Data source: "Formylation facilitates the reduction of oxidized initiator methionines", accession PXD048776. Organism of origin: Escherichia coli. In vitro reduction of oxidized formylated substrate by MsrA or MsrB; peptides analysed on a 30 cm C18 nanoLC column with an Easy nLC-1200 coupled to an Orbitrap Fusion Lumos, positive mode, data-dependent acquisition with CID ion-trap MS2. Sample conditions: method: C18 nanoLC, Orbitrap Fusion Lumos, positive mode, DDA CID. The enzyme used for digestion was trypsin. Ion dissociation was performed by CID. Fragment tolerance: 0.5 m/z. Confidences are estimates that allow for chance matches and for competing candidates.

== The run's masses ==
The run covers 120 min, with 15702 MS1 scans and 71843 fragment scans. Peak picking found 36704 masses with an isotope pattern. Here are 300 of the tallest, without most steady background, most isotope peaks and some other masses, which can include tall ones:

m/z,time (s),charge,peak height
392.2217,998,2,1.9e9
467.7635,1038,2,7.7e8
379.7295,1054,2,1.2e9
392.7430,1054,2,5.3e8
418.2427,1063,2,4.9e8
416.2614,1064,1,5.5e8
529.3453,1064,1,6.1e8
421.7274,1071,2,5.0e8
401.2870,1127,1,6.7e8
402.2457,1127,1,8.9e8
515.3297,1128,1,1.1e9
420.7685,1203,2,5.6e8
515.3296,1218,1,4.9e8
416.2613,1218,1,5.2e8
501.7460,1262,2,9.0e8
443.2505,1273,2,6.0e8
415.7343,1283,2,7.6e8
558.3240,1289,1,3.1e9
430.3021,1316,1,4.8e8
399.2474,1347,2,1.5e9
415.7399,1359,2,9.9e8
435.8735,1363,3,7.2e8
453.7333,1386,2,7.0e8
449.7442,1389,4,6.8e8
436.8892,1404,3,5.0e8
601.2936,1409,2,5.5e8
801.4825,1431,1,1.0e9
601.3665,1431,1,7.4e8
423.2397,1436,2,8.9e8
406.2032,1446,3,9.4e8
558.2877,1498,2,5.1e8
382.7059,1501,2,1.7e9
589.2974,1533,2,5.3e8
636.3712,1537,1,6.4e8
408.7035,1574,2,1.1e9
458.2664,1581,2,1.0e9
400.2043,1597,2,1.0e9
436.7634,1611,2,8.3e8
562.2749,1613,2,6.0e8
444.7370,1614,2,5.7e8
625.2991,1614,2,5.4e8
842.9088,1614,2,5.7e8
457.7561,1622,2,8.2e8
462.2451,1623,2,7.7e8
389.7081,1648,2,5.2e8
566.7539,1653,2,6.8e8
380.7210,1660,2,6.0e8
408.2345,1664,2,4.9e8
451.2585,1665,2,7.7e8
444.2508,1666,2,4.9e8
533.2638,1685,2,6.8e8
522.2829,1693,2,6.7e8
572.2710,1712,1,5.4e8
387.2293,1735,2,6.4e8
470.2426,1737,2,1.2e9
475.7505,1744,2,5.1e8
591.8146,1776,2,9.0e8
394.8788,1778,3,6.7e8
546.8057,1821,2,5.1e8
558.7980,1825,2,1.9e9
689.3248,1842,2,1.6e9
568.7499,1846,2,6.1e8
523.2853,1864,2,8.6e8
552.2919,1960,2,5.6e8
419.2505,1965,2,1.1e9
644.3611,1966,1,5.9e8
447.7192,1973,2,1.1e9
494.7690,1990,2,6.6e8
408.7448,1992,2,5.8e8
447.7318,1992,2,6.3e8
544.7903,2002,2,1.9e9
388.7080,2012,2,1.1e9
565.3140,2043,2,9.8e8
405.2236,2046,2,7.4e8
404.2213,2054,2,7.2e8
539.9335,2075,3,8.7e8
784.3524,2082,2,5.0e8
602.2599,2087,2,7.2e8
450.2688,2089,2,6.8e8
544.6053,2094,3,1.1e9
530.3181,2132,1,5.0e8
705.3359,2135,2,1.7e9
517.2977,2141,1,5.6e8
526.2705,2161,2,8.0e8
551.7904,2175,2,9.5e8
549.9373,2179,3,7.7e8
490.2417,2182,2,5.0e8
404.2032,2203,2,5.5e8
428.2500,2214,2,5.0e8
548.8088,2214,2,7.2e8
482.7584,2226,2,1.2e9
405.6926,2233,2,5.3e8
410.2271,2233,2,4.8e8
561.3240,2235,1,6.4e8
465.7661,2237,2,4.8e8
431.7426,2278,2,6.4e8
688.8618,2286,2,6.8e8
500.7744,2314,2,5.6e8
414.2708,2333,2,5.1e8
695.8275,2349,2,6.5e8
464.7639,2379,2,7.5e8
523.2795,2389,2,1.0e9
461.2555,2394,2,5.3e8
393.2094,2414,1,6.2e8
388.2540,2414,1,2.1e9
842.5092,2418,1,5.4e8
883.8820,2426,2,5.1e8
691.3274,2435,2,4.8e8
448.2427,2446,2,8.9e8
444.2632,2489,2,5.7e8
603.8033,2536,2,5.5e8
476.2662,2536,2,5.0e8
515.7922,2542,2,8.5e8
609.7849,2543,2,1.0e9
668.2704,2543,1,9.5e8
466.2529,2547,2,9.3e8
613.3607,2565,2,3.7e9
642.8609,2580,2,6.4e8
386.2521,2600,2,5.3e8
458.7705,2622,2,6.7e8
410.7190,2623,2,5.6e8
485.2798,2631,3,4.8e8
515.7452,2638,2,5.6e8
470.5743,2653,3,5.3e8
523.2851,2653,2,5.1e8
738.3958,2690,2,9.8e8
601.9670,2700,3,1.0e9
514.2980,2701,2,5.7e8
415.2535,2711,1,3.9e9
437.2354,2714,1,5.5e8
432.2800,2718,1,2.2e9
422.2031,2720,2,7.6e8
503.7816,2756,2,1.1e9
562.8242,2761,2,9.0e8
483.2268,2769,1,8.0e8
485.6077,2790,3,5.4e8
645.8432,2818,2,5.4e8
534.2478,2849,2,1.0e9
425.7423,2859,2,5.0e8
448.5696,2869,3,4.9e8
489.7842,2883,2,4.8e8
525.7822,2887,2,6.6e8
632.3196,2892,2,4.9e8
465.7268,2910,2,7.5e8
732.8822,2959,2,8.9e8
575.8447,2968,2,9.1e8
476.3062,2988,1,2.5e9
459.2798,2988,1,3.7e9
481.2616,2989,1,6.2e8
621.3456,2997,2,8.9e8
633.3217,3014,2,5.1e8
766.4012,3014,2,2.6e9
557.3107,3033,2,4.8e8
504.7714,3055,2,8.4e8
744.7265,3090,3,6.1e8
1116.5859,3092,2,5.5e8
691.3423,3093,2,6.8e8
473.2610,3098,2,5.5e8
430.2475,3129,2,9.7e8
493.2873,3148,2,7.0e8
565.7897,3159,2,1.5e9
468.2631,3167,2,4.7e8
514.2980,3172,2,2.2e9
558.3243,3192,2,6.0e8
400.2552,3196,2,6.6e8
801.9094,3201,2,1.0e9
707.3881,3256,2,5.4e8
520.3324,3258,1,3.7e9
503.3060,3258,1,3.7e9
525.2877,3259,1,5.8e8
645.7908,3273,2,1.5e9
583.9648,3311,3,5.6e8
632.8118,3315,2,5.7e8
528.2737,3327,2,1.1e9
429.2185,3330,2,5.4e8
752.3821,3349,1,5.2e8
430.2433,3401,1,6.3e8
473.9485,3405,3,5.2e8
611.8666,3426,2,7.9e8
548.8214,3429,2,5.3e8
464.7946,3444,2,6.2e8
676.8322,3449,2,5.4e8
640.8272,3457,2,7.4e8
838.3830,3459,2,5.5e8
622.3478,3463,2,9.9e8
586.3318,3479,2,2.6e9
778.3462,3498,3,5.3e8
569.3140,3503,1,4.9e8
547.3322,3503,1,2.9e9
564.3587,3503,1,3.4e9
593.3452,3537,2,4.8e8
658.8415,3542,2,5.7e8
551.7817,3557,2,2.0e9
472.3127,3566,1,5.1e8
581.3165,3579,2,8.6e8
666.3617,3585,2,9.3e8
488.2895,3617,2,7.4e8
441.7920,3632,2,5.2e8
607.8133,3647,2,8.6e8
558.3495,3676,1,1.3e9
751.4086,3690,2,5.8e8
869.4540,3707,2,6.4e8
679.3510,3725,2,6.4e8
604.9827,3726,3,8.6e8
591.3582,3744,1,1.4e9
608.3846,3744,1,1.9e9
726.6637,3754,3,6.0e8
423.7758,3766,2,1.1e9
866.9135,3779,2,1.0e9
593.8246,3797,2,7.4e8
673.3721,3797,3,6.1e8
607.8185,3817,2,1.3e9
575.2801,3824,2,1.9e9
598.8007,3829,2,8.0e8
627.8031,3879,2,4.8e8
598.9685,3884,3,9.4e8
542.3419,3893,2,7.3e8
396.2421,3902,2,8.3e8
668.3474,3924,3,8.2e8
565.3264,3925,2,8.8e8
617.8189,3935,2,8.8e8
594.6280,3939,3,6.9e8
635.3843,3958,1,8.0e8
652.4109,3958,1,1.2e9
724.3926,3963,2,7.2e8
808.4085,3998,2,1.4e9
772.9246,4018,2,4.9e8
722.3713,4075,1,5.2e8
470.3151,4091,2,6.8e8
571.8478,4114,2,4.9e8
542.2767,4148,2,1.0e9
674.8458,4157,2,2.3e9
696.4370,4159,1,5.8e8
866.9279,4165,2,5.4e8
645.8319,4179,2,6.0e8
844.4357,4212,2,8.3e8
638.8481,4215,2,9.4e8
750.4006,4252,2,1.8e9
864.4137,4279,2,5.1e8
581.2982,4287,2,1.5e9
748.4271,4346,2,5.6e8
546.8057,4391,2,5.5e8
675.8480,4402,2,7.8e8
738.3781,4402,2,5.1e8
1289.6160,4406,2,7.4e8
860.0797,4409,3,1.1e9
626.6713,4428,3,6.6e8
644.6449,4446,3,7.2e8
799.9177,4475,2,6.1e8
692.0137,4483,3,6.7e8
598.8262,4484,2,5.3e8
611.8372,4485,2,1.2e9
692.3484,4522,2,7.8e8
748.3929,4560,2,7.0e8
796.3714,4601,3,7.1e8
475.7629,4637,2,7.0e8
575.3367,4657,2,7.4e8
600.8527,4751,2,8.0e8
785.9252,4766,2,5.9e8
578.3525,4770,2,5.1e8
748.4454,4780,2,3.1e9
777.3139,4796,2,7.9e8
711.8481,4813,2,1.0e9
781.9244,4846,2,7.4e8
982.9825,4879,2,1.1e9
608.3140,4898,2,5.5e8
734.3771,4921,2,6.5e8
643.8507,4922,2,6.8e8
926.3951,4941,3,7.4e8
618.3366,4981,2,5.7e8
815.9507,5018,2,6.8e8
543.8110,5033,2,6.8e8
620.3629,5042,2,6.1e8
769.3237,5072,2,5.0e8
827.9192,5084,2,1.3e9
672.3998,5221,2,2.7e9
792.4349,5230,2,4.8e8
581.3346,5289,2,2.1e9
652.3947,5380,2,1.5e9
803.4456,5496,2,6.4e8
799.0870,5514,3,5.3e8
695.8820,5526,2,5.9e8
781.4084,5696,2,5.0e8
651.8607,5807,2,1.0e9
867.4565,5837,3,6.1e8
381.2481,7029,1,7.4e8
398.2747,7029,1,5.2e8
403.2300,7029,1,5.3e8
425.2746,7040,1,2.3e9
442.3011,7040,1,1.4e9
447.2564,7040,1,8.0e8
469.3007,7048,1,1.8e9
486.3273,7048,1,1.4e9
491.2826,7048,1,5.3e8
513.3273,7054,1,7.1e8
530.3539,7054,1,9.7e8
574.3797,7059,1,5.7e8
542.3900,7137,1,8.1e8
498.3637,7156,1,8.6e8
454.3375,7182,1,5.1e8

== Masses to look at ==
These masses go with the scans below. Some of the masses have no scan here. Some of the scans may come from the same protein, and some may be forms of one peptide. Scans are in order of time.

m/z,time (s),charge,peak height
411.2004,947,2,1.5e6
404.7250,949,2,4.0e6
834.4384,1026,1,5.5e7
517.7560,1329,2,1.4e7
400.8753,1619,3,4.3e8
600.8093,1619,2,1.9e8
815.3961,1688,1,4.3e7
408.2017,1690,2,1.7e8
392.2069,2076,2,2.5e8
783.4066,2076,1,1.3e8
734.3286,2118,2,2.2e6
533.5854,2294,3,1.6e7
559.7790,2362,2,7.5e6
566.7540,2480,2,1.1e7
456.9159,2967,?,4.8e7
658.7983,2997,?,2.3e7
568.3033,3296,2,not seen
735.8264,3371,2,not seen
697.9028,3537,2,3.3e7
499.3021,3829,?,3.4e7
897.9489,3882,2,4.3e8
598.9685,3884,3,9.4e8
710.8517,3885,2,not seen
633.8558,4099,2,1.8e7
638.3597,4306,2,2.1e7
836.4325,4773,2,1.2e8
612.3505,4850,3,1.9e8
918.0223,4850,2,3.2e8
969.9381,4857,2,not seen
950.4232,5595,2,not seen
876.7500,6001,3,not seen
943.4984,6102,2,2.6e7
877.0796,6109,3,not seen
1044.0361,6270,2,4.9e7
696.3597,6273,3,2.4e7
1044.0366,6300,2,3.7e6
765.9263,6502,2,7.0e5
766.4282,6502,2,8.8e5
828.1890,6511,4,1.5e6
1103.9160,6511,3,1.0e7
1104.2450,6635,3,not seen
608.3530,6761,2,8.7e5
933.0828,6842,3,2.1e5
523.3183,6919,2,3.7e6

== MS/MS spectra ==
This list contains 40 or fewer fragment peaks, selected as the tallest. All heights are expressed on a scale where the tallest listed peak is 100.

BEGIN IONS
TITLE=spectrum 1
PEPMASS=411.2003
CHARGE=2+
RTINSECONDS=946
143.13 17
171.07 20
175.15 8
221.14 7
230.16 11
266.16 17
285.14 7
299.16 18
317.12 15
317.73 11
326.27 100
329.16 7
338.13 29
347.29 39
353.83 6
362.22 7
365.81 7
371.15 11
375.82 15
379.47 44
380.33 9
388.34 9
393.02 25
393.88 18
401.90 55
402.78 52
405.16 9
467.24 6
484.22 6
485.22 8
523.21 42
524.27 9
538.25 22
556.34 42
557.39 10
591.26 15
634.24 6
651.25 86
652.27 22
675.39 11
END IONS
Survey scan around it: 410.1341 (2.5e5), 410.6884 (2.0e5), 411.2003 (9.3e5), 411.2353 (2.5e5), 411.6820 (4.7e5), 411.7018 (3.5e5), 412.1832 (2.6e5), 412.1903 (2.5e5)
Annotated peaks: 143.13 [a2]; 171.07 [b2]; 175.15 [y1]; 299.16 [b3]; 326.27 [y5++]; 338.13 [y2]; 375.82 [y6++]; 401.90 [p-H2O++]; 467.24 [b5-NH3]; 484.22 [b5]; 523.21 [y4]; 524.27 [y4 13C]; 634.24 [y5-NH3]; 651.25 [y5]; 652.27 [y5 13C]
Proposed sequence: AVQNAM[Dioxidation]R
How sure: 90%

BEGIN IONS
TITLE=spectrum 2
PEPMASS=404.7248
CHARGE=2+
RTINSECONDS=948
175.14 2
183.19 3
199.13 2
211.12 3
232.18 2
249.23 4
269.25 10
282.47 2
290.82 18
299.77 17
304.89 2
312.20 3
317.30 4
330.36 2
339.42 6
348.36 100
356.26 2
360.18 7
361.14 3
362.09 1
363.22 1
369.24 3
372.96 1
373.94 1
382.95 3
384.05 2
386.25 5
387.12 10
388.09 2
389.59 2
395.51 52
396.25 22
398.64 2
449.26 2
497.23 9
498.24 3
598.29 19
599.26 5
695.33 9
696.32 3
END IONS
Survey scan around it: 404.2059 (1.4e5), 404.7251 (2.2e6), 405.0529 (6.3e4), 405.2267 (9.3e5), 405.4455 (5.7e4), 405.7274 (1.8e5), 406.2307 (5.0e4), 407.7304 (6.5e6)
Annotated peaks: 175.14 [y1]; 183.19 [a2]; 211.12 [b2]; 249.23 [y4++]; 290.82 [y5-H2O++]; 299.77 [y5++]; 312.20 [b3]; 348.36 [y6++]; 360.18 [y3]; 395.51 [p-H2O++]; 449.26 [b4]; 497.23 [y4]; 498.24 [y4 13C]; 598.29 [y5]; 599.26 [y5 13C]; 695.33 [y6]; 696.32 [y6 13C]
Proposed sequence: IPTHQGR
How sure: 99%

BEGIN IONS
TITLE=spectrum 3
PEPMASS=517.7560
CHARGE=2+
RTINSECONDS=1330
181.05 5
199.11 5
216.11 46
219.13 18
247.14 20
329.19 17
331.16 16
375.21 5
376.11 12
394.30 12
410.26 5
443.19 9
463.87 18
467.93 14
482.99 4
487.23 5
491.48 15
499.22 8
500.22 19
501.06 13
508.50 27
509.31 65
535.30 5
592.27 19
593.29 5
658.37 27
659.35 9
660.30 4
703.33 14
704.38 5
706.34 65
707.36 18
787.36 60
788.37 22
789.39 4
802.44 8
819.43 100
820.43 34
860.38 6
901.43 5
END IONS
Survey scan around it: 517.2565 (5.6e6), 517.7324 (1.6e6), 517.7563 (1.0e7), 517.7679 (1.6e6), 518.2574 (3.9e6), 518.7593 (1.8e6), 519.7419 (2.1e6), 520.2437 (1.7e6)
Annotated peaks: 199.11 [b2-NH3]; 216.11 [b2]; 329.19 [b3]; 375.21 [y3]; 410.26 [y7++]; 443.19 [b4]; 500.22 [b5]; 535.30 [y4]; 592.27 [y5]; 593.29 [y5 13C]; 660.30 [b6]; 706.34 [y6]; 707.36 [y6 13C]; 802.44 [y7-NH3]; 819.43 [y7]; 820.43 [y7 13C]; 860.38 [b8]
Proposed sequence: SQINGC[Carbamidomethyl]TVR
How sure: 99%

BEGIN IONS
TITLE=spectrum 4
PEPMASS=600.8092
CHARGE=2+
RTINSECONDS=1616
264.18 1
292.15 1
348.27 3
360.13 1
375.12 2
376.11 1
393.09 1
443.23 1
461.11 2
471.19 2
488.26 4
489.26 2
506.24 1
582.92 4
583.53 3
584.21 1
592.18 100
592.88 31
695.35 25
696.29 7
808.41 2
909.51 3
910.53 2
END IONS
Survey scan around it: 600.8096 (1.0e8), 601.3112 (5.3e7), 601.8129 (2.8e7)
Annotated peaks: 292.15 [b2]; 348.27 [y6++]; 375.12 [b3-H2O]; 488.26 [b4-H2O]; 506.24 [b4]; 592.18 [p-H2O++]; 695.35 [y6]; 696.29 [y6 13C]; 808.41 [y7]; 909.51 [y8]; 910.53 [y8 13C]
Proposed sequence: QYTIPTHQGR
How sure: 90%

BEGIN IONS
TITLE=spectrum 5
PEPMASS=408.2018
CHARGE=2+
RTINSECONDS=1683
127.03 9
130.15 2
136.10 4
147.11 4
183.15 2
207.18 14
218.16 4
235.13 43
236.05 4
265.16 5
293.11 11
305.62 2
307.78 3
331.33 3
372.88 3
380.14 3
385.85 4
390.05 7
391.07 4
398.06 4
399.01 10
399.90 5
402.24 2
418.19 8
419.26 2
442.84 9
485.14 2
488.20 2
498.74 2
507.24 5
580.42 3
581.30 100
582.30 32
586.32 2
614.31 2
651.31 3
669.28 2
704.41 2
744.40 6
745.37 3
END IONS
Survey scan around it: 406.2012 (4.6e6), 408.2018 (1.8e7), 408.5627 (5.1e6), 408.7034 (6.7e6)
Annotated peaks: 136.10 [Imm-Y]; 147.11 [y1]; 207.18 [a2]; 218.16 [y2]; 235.13 [b2]; 331.33 [y3]; 380.14 [b3-H2O]; 398.06 [b3]; 399.01 [p-H2O++]; 418.19 [y4]; 419.26 [y4 13C]; 485.14 [b4]; 581.30 [y5]; 582.30 [y5 13C]; 651.31 [b6-H2O]; 669.28 [b6]; 744.40 [y6]; 745.37 [y6 13C]
Proposed sequence: AM[Dioxidation]YSIAK
How sure: 90%

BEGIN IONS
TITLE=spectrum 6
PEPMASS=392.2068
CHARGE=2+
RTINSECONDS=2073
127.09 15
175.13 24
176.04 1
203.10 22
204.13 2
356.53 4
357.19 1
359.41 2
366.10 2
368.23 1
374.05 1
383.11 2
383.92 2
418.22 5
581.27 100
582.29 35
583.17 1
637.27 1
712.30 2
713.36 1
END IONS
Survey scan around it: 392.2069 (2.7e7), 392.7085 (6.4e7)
Against scan 5, the neutral mass is about 31.99 Da lighter. The peaks in common include scan 5's y4 and y5. Moved by the same mass: scan 5's b2 to 203.10, b3 to 366.10, b6 to 637.27, y6 to 712.30.
Annotated peaks: 175.13 [a2]; 203.10 [b2]; 356.53 [y6++]; 366.10 [b3]; 418.22 [y4]; 581.27 [y5]; 582.29 [y5 13C]; 637.27 [b6]; 712.30 [y6]; 713.36 [y6 13C]
Proposed sequence: AMYSIAK
How sure: 99%

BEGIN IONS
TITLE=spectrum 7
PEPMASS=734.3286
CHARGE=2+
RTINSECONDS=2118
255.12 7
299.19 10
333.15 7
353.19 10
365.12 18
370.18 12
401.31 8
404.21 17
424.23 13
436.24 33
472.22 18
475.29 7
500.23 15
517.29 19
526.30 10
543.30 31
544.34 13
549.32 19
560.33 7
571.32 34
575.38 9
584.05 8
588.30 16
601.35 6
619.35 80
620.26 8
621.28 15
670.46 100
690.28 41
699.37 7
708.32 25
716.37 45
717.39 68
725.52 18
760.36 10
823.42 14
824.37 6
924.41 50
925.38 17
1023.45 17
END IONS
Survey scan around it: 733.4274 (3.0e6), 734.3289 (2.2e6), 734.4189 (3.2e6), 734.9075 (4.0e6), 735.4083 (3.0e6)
Annotated peaks: 526.30 [b5-H2O]; 621.28 [y5]; 708.32 [y6]; 725.52 [p-H2O++]; 760.36 [b7]; 823.42 [y7]; 824.37 [y7 13C]; 924.41 [y8]; 925.38 [y8 13C]; 1023.45 [y9]
Proposed sequence: LSDEVTDSPM[Dioxidation]VDK
How sure: 35%

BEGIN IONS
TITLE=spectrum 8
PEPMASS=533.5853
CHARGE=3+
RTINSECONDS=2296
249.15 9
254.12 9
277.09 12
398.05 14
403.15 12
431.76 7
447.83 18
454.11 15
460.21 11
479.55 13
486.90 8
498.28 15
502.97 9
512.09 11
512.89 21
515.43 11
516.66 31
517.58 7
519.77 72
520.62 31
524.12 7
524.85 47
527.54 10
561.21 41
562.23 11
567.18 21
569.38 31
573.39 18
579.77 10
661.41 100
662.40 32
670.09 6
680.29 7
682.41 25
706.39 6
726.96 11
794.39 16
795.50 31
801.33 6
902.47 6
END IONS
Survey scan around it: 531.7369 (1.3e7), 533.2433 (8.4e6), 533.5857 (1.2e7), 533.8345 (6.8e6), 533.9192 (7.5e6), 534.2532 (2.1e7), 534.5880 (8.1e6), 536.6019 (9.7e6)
Annotated peaks: 277.09 [y2-NH3]; 398.05 [y7++]; 403.15 [b7++]; 431.76 [b8++]; 454.11 [y3]; 460.21 [b9++ or b4-H2O]; 512.09 [y9++]; 516.66 [b10++]; 527.54 [p-H2O+++]; 561.21 [y10++]; 567.18 [y4]; 573.39 [b11++]; 680.29 [y5]; 726.96 [b13++ or y13-H2O++]; 794.39 [y7]; 902.47 [b9-NH3]
Proposed sequence: KDAM[Dioxidation]VPMGGLLC[Carbamidomethyl]M[Oxidation]K
How sure: 50%
Other candidates: KDAMVPM[Dioxidation]GGLLC[Carbamidomethyl]M[Oxidation]K (confidence 35%)
Localization is not certain.

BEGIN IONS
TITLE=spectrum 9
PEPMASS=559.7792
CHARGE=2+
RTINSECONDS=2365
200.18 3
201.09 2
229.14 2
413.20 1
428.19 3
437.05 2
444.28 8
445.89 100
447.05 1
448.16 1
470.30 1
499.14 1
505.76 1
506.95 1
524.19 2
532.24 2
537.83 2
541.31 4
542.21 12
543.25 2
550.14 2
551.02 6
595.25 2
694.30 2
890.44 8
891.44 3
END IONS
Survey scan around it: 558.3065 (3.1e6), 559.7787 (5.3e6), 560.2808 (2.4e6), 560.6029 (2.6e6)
Annotated peaks: 445.89 [y8++]; 524.19 [b5]; 694.30 [y6]; 890.44 [y8]; 891.44 [y8 13C]
Proposed sequence: DIPVVM[Oxidation]DSAR
How sure: 80%

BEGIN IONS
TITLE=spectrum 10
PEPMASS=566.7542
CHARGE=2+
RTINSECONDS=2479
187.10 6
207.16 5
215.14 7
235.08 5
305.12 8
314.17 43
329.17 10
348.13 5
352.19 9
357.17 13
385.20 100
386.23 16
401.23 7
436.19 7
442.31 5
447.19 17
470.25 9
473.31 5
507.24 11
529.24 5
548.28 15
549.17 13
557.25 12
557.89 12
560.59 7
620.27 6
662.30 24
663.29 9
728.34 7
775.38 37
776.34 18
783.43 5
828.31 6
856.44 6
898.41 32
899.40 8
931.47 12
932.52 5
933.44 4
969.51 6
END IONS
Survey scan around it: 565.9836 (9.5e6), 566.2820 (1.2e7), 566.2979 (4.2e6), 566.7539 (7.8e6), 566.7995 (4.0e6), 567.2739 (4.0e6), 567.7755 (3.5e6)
Annotated peaks: 207.16 [a2]; 235.08 [b2]; 305.12 [y3]; 436.19 [y4]; 507.24 [y5]; 557.89 [p-H2O++]; 620.27 [y6]; 783.43 [y7]; 828.31 [b7]; 898.41 [y8]; 899.40 [y8 13C]; 969.51 [y9]
Proposed sequence: YADM[Dioxidation]LAMSAK
How sure: 40%

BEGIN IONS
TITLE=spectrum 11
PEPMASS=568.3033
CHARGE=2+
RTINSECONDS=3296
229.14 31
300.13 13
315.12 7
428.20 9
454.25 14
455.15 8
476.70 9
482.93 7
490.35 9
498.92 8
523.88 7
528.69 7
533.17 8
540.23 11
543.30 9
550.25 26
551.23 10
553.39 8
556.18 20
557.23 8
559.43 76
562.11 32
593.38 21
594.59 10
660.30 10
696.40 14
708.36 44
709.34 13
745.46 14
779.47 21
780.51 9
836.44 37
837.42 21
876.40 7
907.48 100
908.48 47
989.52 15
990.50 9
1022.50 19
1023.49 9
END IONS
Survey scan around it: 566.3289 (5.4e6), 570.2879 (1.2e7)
Annotated peaks: 229.14 [b2]; 300.13 [b3]; 428.20 [b5]; 454.25 [y9++]; 543.30 [b6]; 559.43 [p-H2O++]; 593.38 [y5]; 708.36 [y6]; 709.34 [y6 13C]; 779.47 [y7]; 780.51 [y7 13C]; 836.44 [y8]; 837.42 [y8 13C]; 876.40 [b9]; 907.48 [y9]; 908.48 [y9 13C]; 989.52 [b10]; 990.50 [b10 13C]; 1022.50 [y10]; 1023.49 [y10 13C]
Proposed sequence: IDAGADGYLLK
How sure: 99%

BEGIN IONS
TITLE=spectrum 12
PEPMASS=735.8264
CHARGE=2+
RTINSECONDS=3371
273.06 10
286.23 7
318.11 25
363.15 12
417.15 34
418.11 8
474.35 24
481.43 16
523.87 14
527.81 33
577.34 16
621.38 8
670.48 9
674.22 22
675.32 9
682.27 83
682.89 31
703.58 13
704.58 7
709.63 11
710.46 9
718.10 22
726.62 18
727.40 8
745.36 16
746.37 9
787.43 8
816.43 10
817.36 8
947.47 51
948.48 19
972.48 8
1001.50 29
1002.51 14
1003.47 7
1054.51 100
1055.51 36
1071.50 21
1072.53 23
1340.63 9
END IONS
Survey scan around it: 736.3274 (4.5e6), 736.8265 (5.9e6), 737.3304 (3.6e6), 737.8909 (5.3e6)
Annotated peaks: 318.11 [b3]; 417.15 [b4]; 418.11 [b4 13C]; 527.81 [y9++]; 577.34 [y10++]; 726.62 [p-H2O++]; 1001.50 [b10]; 1002.51 [b10 13C]; 1054.51 [y9]; 1055.51 [y9 13C]
Proposed sequence: DAMVPM[Oxidation]GGLLC[Carbamidomethyl]M[Dioxidation]K
How sure: 40%

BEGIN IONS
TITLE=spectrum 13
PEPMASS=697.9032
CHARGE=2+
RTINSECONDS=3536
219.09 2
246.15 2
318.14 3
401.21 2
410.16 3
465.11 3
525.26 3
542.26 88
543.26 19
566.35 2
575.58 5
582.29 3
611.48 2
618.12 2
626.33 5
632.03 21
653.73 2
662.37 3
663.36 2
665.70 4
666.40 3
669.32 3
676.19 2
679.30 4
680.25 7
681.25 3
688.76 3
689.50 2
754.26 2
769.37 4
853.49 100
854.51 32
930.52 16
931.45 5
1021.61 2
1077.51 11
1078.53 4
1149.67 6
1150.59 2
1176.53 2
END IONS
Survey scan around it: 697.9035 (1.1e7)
Annotated peaks: 246.15 [y2]; 525.26 [y5-NH3]; 542.26 [y5]; 543.26 [y5 13C]; 626.33 [b6]; 632.03 [b13++]; 669.32 [a7]; 679.30 [b7-H2O]; 769.37 [y8]; 853.49 [b9]; 854.51 [b9 13C]; 1021.61 [b11]; 1149.67 [b12]
Proposed sequence: KVVADIAGVPAQIN
How sure: 90%

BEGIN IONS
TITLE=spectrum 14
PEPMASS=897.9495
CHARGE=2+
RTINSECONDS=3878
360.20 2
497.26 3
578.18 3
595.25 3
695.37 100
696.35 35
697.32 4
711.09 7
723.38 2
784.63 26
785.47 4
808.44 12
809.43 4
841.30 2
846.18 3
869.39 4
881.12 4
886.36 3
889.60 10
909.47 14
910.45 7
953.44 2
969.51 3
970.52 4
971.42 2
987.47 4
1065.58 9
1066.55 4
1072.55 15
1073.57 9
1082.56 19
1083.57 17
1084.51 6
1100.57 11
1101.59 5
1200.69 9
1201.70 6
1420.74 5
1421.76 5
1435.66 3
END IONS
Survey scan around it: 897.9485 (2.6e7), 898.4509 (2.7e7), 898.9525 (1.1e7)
Relative to scan 4, this peptide measures about 594.28 Da heavier. The peaks in common include scan 4's y6, y7 and y8. Shifted by that mass: that scan's b2 to 886.36 (b7 here), b4 to 1100.57 (b9 here).
Annotated peaks: 360.20 [y3]; 497.26 [y4]; 578.18 [b5-NH3]; 595.25 [b5]; 695.37 [y6]; 696.35 [y6 13C]; 711.09 [y12++]; 723.38 [b6]; 784.63 [y13++]; 808.44 [y7]; 809.43 [y7 13C]; 869.39 [b7-NH3]; 886.36 [b7]; 909.47 [y8]; 910.45 [y8 13C]; 969.51 [b8-H2O]; 970.52 [b8-NH3]; 971.42 [b8-NH3 13C]; 987.47 [b8]; 1072.55 [y9]; 1073.57 [y9 13C]; 1082.56 [b9-H2O]; 1100.57 [b9]; 1101.59 [b9 13C]; 1200.69 [y10]; 1201.70 [y10 13C]; 1420.74 [y12]; 1421.76 [y12 13C]; 1435.66 [b12]
Proposed sequence: NIFGYQYTIPTHQGR
How sure: 99%

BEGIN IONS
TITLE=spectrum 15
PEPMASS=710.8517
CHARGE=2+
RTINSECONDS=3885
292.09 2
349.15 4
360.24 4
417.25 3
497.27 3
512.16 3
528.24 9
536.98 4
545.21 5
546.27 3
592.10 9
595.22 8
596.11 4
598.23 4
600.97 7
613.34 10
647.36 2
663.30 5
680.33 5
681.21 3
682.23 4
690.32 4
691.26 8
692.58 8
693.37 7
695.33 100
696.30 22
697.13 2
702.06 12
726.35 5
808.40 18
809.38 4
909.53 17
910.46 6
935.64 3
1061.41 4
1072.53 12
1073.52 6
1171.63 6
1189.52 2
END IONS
Relative to scan 4, the neutral mass is about 220.09 Da heavier. Recurring here: that scan's y6, y7 and y8. Moved by the same mass: scan 4's b2 to 512.16 (b4 here), b4 to 726.35 (b6 here).
Annotated peaks: 349.15 [b3]; 360.24 [y3]; 497.27 [y4]; 512.16 [b4]; 528.24 [y9-H2O++ or y9-NH3++]; 536.98 [y9++]; 592.10 [y10-H2O++]; 595.22 [b5-H2O]; 598.23 [y5]; 600.97 [y10++]; 613.34 [b5]; 695.33 [y6]; 696.30 [y6 13C]; 702.06 [p-H2O++]; 726.35 [b6]; 808.40 [y7]; 809.38 [y7 13C]; 909.53 [y8]; 910.46 [y8 13C]; 1061.41 [b9]; 1072.53 [y9]; 1073.52 [y9 13C]; 1171.63 [b10-H2O]; 1189.52 [b10]
Proposed sequence: GYQYTIPTHQGR
How sure: 99%

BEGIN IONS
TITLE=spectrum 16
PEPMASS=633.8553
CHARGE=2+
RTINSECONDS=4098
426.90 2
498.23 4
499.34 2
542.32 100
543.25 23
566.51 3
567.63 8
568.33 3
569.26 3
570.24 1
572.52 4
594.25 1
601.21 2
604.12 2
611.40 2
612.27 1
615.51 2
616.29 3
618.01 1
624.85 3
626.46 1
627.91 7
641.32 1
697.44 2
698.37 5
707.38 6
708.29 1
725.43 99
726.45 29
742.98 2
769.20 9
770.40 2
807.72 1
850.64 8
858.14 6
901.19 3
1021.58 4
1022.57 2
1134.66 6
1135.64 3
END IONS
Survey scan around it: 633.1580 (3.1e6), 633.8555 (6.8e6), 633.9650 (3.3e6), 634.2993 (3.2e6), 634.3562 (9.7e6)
Relative to scan 13, the neutral mass is about 128.10 Da lighter. Recurring here: scan 13's y5. Shifted by that mass: scan 13's b6 to 498.23 (b5 here), b9 to 725.43 (b8 here), b12 to 1021.58 (b11 here).
Annotated peaks: 498.23 [b5]; 499.34 [b5 13C]; 542.32 [y5]; 543.25 [y5 13C]; 569.26 [b6]; 570.24 [b6 13C]; 624.85 [p-H2O++]; 698.37 [y7]; 707.38 [b8-H2O]; 708.29 [b8-H2O 13C]; 725.43 [b8]; 726.45 [b8 13C]; 1021.58 [b11]; 1022.57 [b11 13C]; 1134.66 [b12]; 1135.64 [b12 13C]
Proposed sequence: VVADIAGVPAQIN
How sure: 99%

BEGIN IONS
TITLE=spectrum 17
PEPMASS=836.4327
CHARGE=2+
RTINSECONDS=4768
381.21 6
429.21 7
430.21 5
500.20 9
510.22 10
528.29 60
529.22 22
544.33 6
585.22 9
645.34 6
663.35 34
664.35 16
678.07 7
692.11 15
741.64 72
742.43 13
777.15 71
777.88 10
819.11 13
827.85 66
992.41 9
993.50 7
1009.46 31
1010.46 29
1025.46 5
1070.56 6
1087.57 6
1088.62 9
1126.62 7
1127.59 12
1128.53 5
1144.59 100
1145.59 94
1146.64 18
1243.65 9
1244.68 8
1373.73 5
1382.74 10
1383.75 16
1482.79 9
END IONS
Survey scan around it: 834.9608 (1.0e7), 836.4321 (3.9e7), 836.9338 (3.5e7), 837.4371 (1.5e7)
Annotated peaks: 429.21 [b4]; 500.20 [a5]; 510.22 [b5-H2O]; 528.29 [b5]; 529.22 [b5 13C]; 585.22 [b6]; 645.34 [y6-H2O]; 663.35 [y6]; 827.85 [p-H2O++]; 992.41 [b10-NH3]; 993.50 [b10-NH3 13C]; 1009.46 [b10]; 1070.56 [y10-NH3]; 1087.57 [y10]; 1088.62 [b11-H2O]; 1126.62 [y11-H2O]; 1127.59 [y11-NH3]; 1128.53 [y11-NH3 13C]; 1144.59 [y11]; 1243.65 [y12]; 1244.68 [y12 13C]; 1382.74 [b13]
Proposed sequence: GIEEVGPNNVPYIVAT
How sure: 90%

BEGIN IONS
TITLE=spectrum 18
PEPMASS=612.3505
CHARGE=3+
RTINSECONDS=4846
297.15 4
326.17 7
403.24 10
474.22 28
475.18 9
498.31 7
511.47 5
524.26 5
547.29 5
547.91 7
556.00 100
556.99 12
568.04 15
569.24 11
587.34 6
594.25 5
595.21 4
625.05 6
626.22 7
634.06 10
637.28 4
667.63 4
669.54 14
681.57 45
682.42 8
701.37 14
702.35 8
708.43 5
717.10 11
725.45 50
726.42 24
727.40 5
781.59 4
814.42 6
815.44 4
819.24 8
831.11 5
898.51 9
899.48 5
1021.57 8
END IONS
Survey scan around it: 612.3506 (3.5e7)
Relative to scan 16, this peptide measures about 568.33 Da heavier. Shared peaks include that scan's b5, b8 and b11.
Annotated peaks: 403.24 [y3]; 474.22 [y4]; 475.18 [y4 13C]; 498.31 [b5]; 511.47 [b11++]; 556.00 [y10++]; 568.04 [b12++]; 587.34 [y5]; 626.22 [b7]; 634.06 [y12++]; 669.54 [y13++]; 681.57 [b14++]; 701.37 [y6]; 702.35 [y6 13C]; 717.10 [b15++ or y14-H2O++]; 725.45 [b8]; 726.42 [b8 13C]; 781.59 [b16++]; 814.42 [y7]; 815.44 [y7 13C]; 831.11 [b17++]; 1021.57 [b11]
Proposed sequence: VVADIAGVPAQINIAEVR
How sure: 99%

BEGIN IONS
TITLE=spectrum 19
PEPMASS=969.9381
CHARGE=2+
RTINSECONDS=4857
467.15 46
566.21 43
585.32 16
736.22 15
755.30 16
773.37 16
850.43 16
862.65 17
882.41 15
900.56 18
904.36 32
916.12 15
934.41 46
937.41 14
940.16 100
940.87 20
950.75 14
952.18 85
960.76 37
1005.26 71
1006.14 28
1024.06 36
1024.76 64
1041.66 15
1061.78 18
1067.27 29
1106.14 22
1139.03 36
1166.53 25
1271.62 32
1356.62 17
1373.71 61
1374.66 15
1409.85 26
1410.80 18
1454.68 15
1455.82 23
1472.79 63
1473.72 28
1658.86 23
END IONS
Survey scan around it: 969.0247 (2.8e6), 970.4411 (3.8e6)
Annotated peaks: 467.15 [y3]; 566.21 [y4]; 755.30 [b8-H2O]; 773.37 [b8]; 850.43 [y7]; 937.41 [y8]; 960.76 [p-H2O++]; 1166.53 [y10]; 1356.62 [b14-NH3]; 1373.71 [b14]; 1374.66 [b14 13C]; 1454.68 [b15-H2O]; 1455.82 [b15-NH3]; 1472.79 [b15]; 1473.72 [b15 13C]; 1658.86 [b16]
Proposed sequence: TTLAGDTLDNSNGIVWDM[Oxidation]
How sure: 90%

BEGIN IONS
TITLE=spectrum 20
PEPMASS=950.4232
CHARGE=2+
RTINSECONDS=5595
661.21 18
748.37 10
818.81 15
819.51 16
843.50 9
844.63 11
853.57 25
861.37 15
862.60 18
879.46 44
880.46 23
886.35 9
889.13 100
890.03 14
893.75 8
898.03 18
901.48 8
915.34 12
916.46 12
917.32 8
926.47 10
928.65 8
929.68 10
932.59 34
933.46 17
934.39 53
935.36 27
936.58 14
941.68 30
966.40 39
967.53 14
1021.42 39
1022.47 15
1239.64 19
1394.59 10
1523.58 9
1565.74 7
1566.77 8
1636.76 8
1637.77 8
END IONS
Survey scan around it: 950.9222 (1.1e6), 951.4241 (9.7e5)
Annotated peaks: 661.21 [b6]; 748.37 [b7]; 861.37 [y8-H2O]; 879.46 [y8]; 880.46 [y8 13C]; 934.39 [b8]; 935.36 [b8 13C]; 941.68 [p-H2O++]; 966.40 [y9]; 967.53 [y9 13C]; 1021.42 [b9]; 1022.47 [b9 13C]; 1239.64 [y11]; 1394.59 [b12]; 1523.58 [b13]; 1565.74 [y14]; 1566.77 [y14 13C]; 1636.76 [b14]; 1637.77 [b14 13C]
Proposed sequence: GYNPNDSWSPYLELSAS
How sure: 99%

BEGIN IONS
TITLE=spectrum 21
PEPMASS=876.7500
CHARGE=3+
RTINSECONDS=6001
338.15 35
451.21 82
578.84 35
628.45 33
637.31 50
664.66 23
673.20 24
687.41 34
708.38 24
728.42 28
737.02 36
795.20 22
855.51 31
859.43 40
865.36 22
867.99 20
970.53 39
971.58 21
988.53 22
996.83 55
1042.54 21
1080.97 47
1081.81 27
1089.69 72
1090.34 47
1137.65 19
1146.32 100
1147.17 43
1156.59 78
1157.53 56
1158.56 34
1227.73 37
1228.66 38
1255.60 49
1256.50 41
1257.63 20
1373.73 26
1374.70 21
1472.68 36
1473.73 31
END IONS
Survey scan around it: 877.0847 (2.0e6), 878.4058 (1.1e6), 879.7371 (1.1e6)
Relative to scan 19, the neutral mass is about 689.37 Da heavier. Shared peaks include scan 19's b14 and b15. Moved by the same mass: scan 19's y3 to 1156.59 (y8 here), y4 to 1255.60 (y9 here).
Annotated peaks: 338.15 [y2]; 451.21 [y3]; 578.84 [y8++]; 628.45 [y9++]; 637.31 [y4]; 687.41 [b14++]; 708.38 [y5]; 737.02 [b15++]; 855.51 [y6]; 970.53 [y7]; 971.58 [y7 13C]; 996.83 [b19++]; 1089.69 [b20++]; 1146.32 [b21++]; 1156.59 [y8]; 1157.53 [y8 13C]; 1227.73 [b22++]; 1255.60 [y9]; 1256.50 [y9 13C]; 1373.73 [b14]; 1374.70 [b14 13C]; 1472.68 [b15]; 1473.73 [b15 13C]
Proposed sequence: TTLAGDTLDNSNGIVWDM[Oxidation]AWLYR
How sure: 90%

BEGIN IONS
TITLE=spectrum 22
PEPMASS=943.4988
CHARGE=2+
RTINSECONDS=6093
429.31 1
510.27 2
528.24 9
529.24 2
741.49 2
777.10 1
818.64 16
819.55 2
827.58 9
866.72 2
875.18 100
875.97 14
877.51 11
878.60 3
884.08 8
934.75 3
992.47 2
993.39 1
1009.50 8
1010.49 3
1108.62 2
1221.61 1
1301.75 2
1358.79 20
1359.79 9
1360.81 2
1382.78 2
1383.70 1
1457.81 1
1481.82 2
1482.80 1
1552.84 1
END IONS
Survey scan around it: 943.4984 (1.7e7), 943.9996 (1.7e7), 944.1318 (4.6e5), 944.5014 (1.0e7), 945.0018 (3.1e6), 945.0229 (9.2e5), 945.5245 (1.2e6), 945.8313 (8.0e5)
Against scan 17, the neutral mass is about 214.13 Da heavier. Shared peaks include scan 17's b5, b10 and b13. Moved by the same mass: scan 17's y6 to 877.51 (y8 here), y11 to 1358.79 (y13 here).
Annotated peaks: 510.27 [b5-H2O]; 528.24 [b5]; 529.24 [b5 13C]; 877.51 [y8]; 878.60 [y8 13C]; 934.75 [p-H2O++]; 992.47 [b10-NH3]; 993.39 [b10-NH3 13C]; 1009.50 [b10]; 1010.49 [b10 13C]; 1358.79 [y13]; 1359.79 [y13 13C]; 1382.78 [b13]; 1383.70 [b13 13C]; 1481.82 [b14]; 1482.80 [b14 13C]; 1552.84 [b15]
Proposed sequence: GIEEVGPNNVPYIVATIT
How sure: 90%

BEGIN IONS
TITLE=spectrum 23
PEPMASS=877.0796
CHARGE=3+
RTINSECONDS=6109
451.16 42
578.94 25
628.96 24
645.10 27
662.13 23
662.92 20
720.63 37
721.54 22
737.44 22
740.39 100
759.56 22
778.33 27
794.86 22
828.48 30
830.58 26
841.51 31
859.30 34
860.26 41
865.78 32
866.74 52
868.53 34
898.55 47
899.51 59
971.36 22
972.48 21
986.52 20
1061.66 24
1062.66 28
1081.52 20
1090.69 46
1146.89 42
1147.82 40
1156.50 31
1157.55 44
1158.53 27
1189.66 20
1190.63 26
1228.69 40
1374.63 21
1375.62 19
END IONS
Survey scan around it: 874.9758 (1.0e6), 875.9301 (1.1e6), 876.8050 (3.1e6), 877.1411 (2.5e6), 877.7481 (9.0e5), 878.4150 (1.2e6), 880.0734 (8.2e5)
Annotated peaks: 451.16 [y3]; 578.94 [y8++]; 737.44 [b15++]; 830.58 [b16++]; 1146.89 [b21++]; 1156.50 [y8]; 1157.55 [y20++]; 1374.63 [b14]; 1375.62 [b14 13C]
Proposed sequence: TTLAGDTLDNSN[Deamidated]GIVWDM[Oxidation]AWLYR
How sure: 35%
Other candidates: TTLAGDTLDN[Deamidated]SNGIVWDM[Oxidation]AWLYR (confidence 10%)
Localization is not certain.

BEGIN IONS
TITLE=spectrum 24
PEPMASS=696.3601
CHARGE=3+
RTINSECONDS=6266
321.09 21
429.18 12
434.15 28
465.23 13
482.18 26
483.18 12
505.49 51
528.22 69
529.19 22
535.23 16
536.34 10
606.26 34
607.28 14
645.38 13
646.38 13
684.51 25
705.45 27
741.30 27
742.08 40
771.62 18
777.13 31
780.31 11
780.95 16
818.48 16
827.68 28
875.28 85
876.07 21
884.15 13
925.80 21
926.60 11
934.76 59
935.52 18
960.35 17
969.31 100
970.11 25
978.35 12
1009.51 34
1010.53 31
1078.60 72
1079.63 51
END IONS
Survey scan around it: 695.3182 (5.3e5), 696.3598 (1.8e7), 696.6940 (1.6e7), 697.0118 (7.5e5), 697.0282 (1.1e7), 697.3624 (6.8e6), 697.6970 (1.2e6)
Relative to scan 22, this peptide measures about 201.08 Da heavier. Recurring here: scan 22's b5 and b10. Moved by the same mass: that scan's y8 to 1078.60 (y10 here).
Annotated peaks: 321.09 [y3]; 429.18 [b4]; 434.15 [y4]; 505.49 [b10++]; 528.22 [b5]; 529.19 [b5 13C]; 535.23 [y5]; 606.26 [y6]; 607.28 [y6 13C]; 705.45 [y7]; 741.30 [b14++]; 777.13 [b15++]; 818.48 [y8]; 827.68 [b16++]; 884.15 [b17++]; 934.76 [b18++]; 978.35 [b19++]; 1009.51 [b10]; 1078.60 [y10]; 1079.63 [y10 13C]
Proposed sequence: GIEEVGPNNVPYIVATITSN
How sure: 90%

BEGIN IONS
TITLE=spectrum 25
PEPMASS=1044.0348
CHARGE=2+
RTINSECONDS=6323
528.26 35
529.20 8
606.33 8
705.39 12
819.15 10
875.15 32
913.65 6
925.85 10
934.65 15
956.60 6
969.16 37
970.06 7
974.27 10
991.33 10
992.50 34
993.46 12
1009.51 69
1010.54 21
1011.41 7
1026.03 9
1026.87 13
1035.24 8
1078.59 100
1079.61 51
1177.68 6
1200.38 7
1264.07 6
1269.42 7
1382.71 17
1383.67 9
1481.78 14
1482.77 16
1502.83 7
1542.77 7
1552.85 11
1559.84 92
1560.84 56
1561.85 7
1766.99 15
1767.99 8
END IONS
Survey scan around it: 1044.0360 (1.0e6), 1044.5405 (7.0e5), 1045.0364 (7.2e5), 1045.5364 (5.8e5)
Same neutral mass as scan 24, at another charge. Shared peaks include scan 24's b5, b10, y6, y7 and y10.
Annotated peaks: 528.26 [b5]; 529.20 [b5 13C]; 606.33 [y6]; 705.39 [y7]; 992.50 [b10-NH3]; 993.46 [b10-NH3 13C]; 1009.51 [b10]; 1010.54 [b10 13C]; 1035.24 [p-H2O++]; 1078.59 [y10]; 1079.61 [y10 13C]; 1177.68 [y11]; 1382.71 [b13]; 1383.67 [b13 13C]; 1481.78 [b14]; 1482.77 [b14 13C]; 1502.83 [y14]; 1542.77 [y15-NH3]; 1552.85 [b15]; 1559.84 [y15]; 1560.84 [y15 13C]; 1766.99 [b17]; 1767.99 [b17 13C]
Proposed sequence: GIEEVGPNNVPYIVATITSN
How sure: 90%

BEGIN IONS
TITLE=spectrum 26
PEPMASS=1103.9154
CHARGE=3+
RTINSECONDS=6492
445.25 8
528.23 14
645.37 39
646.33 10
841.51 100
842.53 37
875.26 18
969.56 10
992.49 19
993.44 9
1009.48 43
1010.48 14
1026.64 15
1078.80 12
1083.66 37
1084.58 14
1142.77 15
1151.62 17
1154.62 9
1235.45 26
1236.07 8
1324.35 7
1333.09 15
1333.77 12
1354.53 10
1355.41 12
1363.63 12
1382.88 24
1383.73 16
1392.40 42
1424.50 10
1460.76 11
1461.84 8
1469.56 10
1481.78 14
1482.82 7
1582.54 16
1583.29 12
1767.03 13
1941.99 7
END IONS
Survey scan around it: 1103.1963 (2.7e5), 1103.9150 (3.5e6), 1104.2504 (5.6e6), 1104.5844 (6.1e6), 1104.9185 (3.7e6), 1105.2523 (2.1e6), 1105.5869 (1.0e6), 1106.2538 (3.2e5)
Compared with scan 25, the neutral mass is about 1222.67 Da heavier. Recurring here: that scan's b5, b10, b14 and b17.
Annotated peaks: 445.25 [y4]; 528.23 [b5]; 645.37 [y6]; 646.33 [y6 13C]; 841.51 [y8]; 842.53 [y8 13C]; 875.26 [b17-H2O++]; 969.56 [y9]; 992.49 [b10-NH3]; 993.44 [b10-NH3 13C]; 1009.48 [b10]; 1010.48 [b10 13C]; 1026.64 [y10]; 1078.80 [b21++]; 1083.66 [y11]; 1084.58 [y11 13C]; 1142.77 [b23++]; 1151.62 [y23++]; 1154.62 [y12]; 1235.45 [b25++]; 1324.35 [b27-H2O++]; 1333.09 [b27++]; 1363.63 [y27++]; 1382.88 [y28-H2O++ or b13]; 1424.50 [b29-H2O++]; 1481.78 [b14]; 1482.82 [b14 13C]; 1582.54 [b32++]; 1767.03 [b17]
Proposed sequence: GIEEVGPNNVPYIVATITSNSAGGQPVSLANLK
How sure: 90%

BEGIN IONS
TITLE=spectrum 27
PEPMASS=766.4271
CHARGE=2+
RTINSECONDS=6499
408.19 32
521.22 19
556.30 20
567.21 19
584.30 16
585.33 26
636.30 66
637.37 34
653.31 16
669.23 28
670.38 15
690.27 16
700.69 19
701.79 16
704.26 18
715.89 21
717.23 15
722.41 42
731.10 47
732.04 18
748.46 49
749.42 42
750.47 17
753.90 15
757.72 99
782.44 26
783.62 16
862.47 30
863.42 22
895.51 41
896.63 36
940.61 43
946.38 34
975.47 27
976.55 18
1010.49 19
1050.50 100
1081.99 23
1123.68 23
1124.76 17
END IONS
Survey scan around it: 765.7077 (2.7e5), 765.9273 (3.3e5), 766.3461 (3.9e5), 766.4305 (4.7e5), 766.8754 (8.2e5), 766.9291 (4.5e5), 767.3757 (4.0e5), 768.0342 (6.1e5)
Annotated peaks: 408.19 [y3]; 521.22 [y4]; 556.30 [b5]; 636.30 [y5]; 637.37 [y5 13C]; 669.23 [b6]; 670.38 [b6 13C]; 749.42 [y6]; 750.47 [y6 13C]; 757.72 [p-NH3++]; 782.44 [b7]; 783.62 [b7 13C]; 862.47 [y7]; 895.51 [b8]; 975.47 [y8]; 976.55 [y8 13C]; 1010.49 [b9]; 1123.68 [b10]; 1124.76 [b10 13C]
Proposed sequence: LDIDVILLDLNM[Oxidation]K via the M+1 peak
How sure: 99%

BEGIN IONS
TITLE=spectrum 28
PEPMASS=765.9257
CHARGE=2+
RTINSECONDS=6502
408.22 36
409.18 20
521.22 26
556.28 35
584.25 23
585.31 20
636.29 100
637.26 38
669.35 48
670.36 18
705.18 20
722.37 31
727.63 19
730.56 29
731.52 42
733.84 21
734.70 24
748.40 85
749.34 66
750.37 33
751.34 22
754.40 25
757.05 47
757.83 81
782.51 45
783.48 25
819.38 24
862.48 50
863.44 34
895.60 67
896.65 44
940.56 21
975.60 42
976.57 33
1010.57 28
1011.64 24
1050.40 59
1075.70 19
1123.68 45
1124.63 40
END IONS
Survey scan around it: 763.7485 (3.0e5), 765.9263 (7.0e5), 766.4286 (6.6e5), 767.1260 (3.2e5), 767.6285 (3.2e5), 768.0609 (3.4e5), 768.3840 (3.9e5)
Annotated peaks: 408.22 [y3]; 521.22 [y4]; 556.28 [b5]; 636.29 [y5]; 637.26 [y5 13C]; 669.35 [b6]; 670.36 [b6 13C]; 749.34 [y6]; 750.37 [y6 13C]; 757.05 [p-H2O++]; 782.51 [b7]; 783.48 [b7 13C]; 862.48 [y7]; 863.44 [y7 13C]; 895.60 [b8]; 896.65 [b8 13C]; 975.60 [y8]; 976.57 [y8 13C]; 1010.57 [b9]; 1123.68 [b10]; 1124.63 [b10 13C]
Proposed sequence: LDIDVILLDLNM[Oxidation]K
How sure: 99%

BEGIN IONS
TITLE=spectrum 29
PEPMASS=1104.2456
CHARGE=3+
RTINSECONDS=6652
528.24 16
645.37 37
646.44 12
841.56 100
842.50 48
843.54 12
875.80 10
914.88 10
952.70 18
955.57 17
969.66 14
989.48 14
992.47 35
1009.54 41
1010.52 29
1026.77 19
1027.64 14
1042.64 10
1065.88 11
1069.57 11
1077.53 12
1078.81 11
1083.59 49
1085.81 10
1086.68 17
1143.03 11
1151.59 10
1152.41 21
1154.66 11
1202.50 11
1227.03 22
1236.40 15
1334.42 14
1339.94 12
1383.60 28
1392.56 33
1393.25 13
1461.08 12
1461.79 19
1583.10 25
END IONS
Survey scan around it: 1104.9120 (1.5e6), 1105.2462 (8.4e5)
Annotated peaks: 528.24 [b5]; 645.37 [y6]; 646.44 [y6 13C]; 841.56 [y8]; 842.50 [y8 13C]; 914.88 [y19++]; 955.57 [y20-H2O++]; 969.66 [y9 or b19-H2O++]; 992.47 [b10-H2O]; 1009.54 [y10-NH3]; 1026.77 [b20-H2O++ or y10]; 1083.59 [y11]; 1143.03 [b23++]; 1151.59 [y23++]; 1154.66 [y12]; 1383.60 [b13]; 1392.56 [y28++]; 1583.10 [b32++]
Proposed sequence: GIEEVGPNN[Deamidated]VPYIVATITSNSAGGQPVSLANLK
How sure: 45%
Other candidates: GIEEVGPN[Deamidated]NVPYIVATITSNSAGGQPVSLANLK (confidence 30%); GIEEVGPNNVPYIVATITSN[Deamidated]SAGGQPVSLANLK (confidence 5%)
Localization is not certain.

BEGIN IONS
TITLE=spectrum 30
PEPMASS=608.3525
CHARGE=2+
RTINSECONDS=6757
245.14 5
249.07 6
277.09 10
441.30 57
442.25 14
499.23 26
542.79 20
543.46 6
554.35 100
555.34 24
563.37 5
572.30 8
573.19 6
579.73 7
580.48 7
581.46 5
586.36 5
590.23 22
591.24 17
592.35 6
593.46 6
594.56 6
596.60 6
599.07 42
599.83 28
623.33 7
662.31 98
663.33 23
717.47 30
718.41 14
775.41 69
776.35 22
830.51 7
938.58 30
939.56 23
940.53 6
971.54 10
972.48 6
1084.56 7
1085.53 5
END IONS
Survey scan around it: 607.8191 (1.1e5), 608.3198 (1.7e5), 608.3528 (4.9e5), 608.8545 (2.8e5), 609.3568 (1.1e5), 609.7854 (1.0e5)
Annotated peaks: 245.14 [y2]; 441.30 [y4]; 442.25 [y4 13C]; 499.23 [b5]; 554.35 [y5]; 555.34 [y5 13C]; 599.07 [p-H2O++]; 662.31 [b6]; 663.33 [b6 13C]; 717.47 [y6]; 718.41 [y6 13C]; 775.41 [b7]; 776.35 [b7 13C]; 830.51 [y7]; 971.54 [b9]; 972.48 [b9 13C]; 1084.56 [b10]; 1085.53 [b10 13C]
Proposed sequence: GAEQIYIPVLI
How sure: 99%

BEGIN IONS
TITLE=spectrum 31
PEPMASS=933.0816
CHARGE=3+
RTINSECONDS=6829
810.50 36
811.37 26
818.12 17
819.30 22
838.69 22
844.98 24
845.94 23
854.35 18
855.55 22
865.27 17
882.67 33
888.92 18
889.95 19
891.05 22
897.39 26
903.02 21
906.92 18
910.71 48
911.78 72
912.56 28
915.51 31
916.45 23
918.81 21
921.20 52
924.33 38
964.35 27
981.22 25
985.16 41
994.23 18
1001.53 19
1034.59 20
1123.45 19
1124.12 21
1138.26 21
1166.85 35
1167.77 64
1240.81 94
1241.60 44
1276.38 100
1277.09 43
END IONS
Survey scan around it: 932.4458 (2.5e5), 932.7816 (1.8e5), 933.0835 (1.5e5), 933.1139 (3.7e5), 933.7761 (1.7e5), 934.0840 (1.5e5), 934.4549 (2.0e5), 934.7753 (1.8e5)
Annotated peaks: 819.30 [y7]; 882.67 [b15++]; 910.71 [y16++]; 1034.59 [y9]; 1166.85 [y20++]; 1240.81 [y21++]; 1276.38 [y22++]
Proposed sequence: M[Oxidation]VAFSN[Deamidated]YFFDTTQGHSQINGC[Carbamidomethyl]TVR
How sure: 30%
Other candidates: M[Oxidation]VAFSNYFFDTTQGHSQIN[Deamidated]GC[Carbamidomethyl]TVR (confidence 15%); M[Oxidation]VAFSNYFFDTTQ[Deamidated]GHSQINGC[Carbamidomethyl]TVR (confidence 15%)
Localization is not certain.

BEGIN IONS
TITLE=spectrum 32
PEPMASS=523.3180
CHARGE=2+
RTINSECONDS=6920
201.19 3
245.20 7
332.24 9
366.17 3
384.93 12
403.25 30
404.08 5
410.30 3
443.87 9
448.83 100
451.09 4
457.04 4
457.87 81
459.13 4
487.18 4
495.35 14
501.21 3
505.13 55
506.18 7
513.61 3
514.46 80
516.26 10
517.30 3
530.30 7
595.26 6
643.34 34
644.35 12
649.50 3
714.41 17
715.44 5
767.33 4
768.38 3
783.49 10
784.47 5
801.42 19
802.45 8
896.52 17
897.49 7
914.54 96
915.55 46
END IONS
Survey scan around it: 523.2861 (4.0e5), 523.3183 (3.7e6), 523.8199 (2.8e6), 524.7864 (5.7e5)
Annotated peaks: 332.24 [y3]; 403.25 [y4]; 404.08 [y4 13C]; 459.13 [b4]; 514.46 [p-H2O++]; 516.26 [y5]; 517.30 [y5 13C]; 530.30 [b5]; 643.34 [b6]; 644.35 [b6 13C]; 714.41 [b7]; 715.44 [b7 13C]; 783.49 [y8-H2O or b8-H2O]; 801.42 [b8 or y8]; 896.52 [b9-H2O]; 897.49 [b9-H2O 13C]; 914.54 [b9]; 915.55 [b9 13C]
Proposed sequence: FPITAIASIL
How sure: 95%

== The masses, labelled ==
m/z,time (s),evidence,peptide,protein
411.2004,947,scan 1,AVQNAM[Dioxidation]R,rpsC
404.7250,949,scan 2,IPTHQGR,tnaA
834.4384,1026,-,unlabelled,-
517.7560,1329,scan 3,SQINGC[Carbamidomethyl]TVR,tnaA
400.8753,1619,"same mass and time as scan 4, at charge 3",QYTIPTHQGR,tnaA
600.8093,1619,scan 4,QYTIPTHQGR,tnaA
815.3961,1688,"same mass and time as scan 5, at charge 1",AM[Dioxidation]YSIAK,tnaA
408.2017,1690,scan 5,AM[Dioxidation]YSIAK,tnaA
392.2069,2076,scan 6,AMYSIAK,tnaA
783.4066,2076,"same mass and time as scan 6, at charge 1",AMYSIAK,tnaA
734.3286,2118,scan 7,LSDEVTDSPM[Dioxidation]VDK (only a guess),"mipA, if the peptide is right"
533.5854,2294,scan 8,KDAM[Dioxidation]VPMGGLLC[Carbamidomethyl]M[Oxidation]K (site uncertain),tnaA
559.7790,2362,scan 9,DIPVVM[Oxidation]DSAR (uncertain),"tnaA, if the peptide is right"
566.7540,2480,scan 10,YADM[Dioxidation]LAMSAK (only a guess),"tnaA, if the peptide is right"
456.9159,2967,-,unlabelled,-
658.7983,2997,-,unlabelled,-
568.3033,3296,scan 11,IDAGADGYLLK,narP
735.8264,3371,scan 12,DAMVPM[Oxidation]GGLLC[Carbamidomethyl]M[Dioxidation]K (only a guess),"tnaA, if the peptide is right"
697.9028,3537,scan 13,KVVADIAGVPAQIN,rpsC
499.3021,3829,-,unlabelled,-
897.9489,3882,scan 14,NIFGYQYTIPTHQGR,tnaA
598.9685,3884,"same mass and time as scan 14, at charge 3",NIFGYQYTIPTHQGR,tnaA
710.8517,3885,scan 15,GYQYTIPTHQGR,tnaA
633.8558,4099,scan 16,VVADIAGVPAQIN,rpsC
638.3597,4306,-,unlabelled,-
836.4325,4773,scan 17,GIEEVGPNNVPYIVAT,tnaA
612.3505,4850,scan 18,VVADIAGVPAQINIAEVR,rpsC
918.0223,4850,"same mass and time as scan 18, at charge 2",VVADIAGVPAQINIAEVR,rpsC
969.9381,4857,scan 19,TTLAGDTLDNSNGIVWDM[Oxidation],mipA
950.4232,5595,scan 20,GYNPNDSWSPYLELSAS,mipA
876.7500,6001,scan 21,TTLAGDTLDNSNGIVWDM[Oxidation]AWLYR,mipA
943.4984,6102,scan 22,GIEEVGPNNVPYIVATIT,tnaA
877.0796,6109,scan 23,TTLAGDTLDNSN[Deamidated]GIVWDM[Oxidation]AWLYR (only a guess),"mipA, if the peptide is right"
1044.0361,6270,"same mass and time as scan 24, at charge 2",GIEEVGPNNVPYIVATITSN,tnaA
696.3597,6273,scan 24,GIEEVGPNNVPYIVATITSN,tnaA
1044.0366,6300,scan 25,GIEEVGPNNVPYIVATITSN,tnaA
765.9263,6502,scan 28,LDIDVILLDLNM[Oxidation]K,narP
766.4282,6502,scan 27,LDIDVILLDLNM[Oxidation]K via the M+1 peak,narP
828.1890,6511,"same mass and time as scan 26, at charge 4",GIEEVGPNNVPYIVATITSNSAGGQPVSLANLK,tnaA
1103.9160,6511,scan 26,GIEEVGPNNVPYIVATITSNSAGGQPVSLANLK,tnaA
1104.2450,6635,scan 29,GIEEVGPNN[Deamidated]VPYIVATITSNSAGGQPVSLANLK (only a guess),"tnaA, if the peptide is right"
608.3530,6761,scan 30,GAEQIYIPVLI,tnaA
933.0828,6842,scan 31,M[Oxidation]VAFSN[Deamidated]YFFDTTQGHSQINGC[Carbamidomethyl]TVR (only a guess),"tnaA, if the peptide is right"
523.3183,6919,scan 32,FPITAIASIL,sdhC

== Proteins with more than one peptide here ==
- Scans 1, 13, 16 and 18: 4 peptides of Small ribosomal subunit protein uS3 (rpsC, P0A7V5). These scans cover residues 89-107 and 137-143 of its 233 residues.
- Scans 2, 3, 4, 5, 6, 8, 14, 15, 17, 22, 24, 25, 26 and 30: 12 peptides of Tryptophanase (tnaA, P0A853). These scans cover residues 89-114, 143-151, 179-218 and 270-283 of its 471 residues. Scans 9, 10, 12, 29 and 31 may belong here too.
- Scans 11, 27 and 28: 2 peptides of Nitrate/nitrite response regulator protein NarP (narP, P31802). These scans cover residues 51-63 and 99-109 of its 215 residues.
- Scans 19, 20 and 21: 3 peptides of MltA-interacting protein (mipA, P0A908). These scans cover residues 126-148 and 188-204 of its 248 residues. Scans 7 and 23 may belong here too.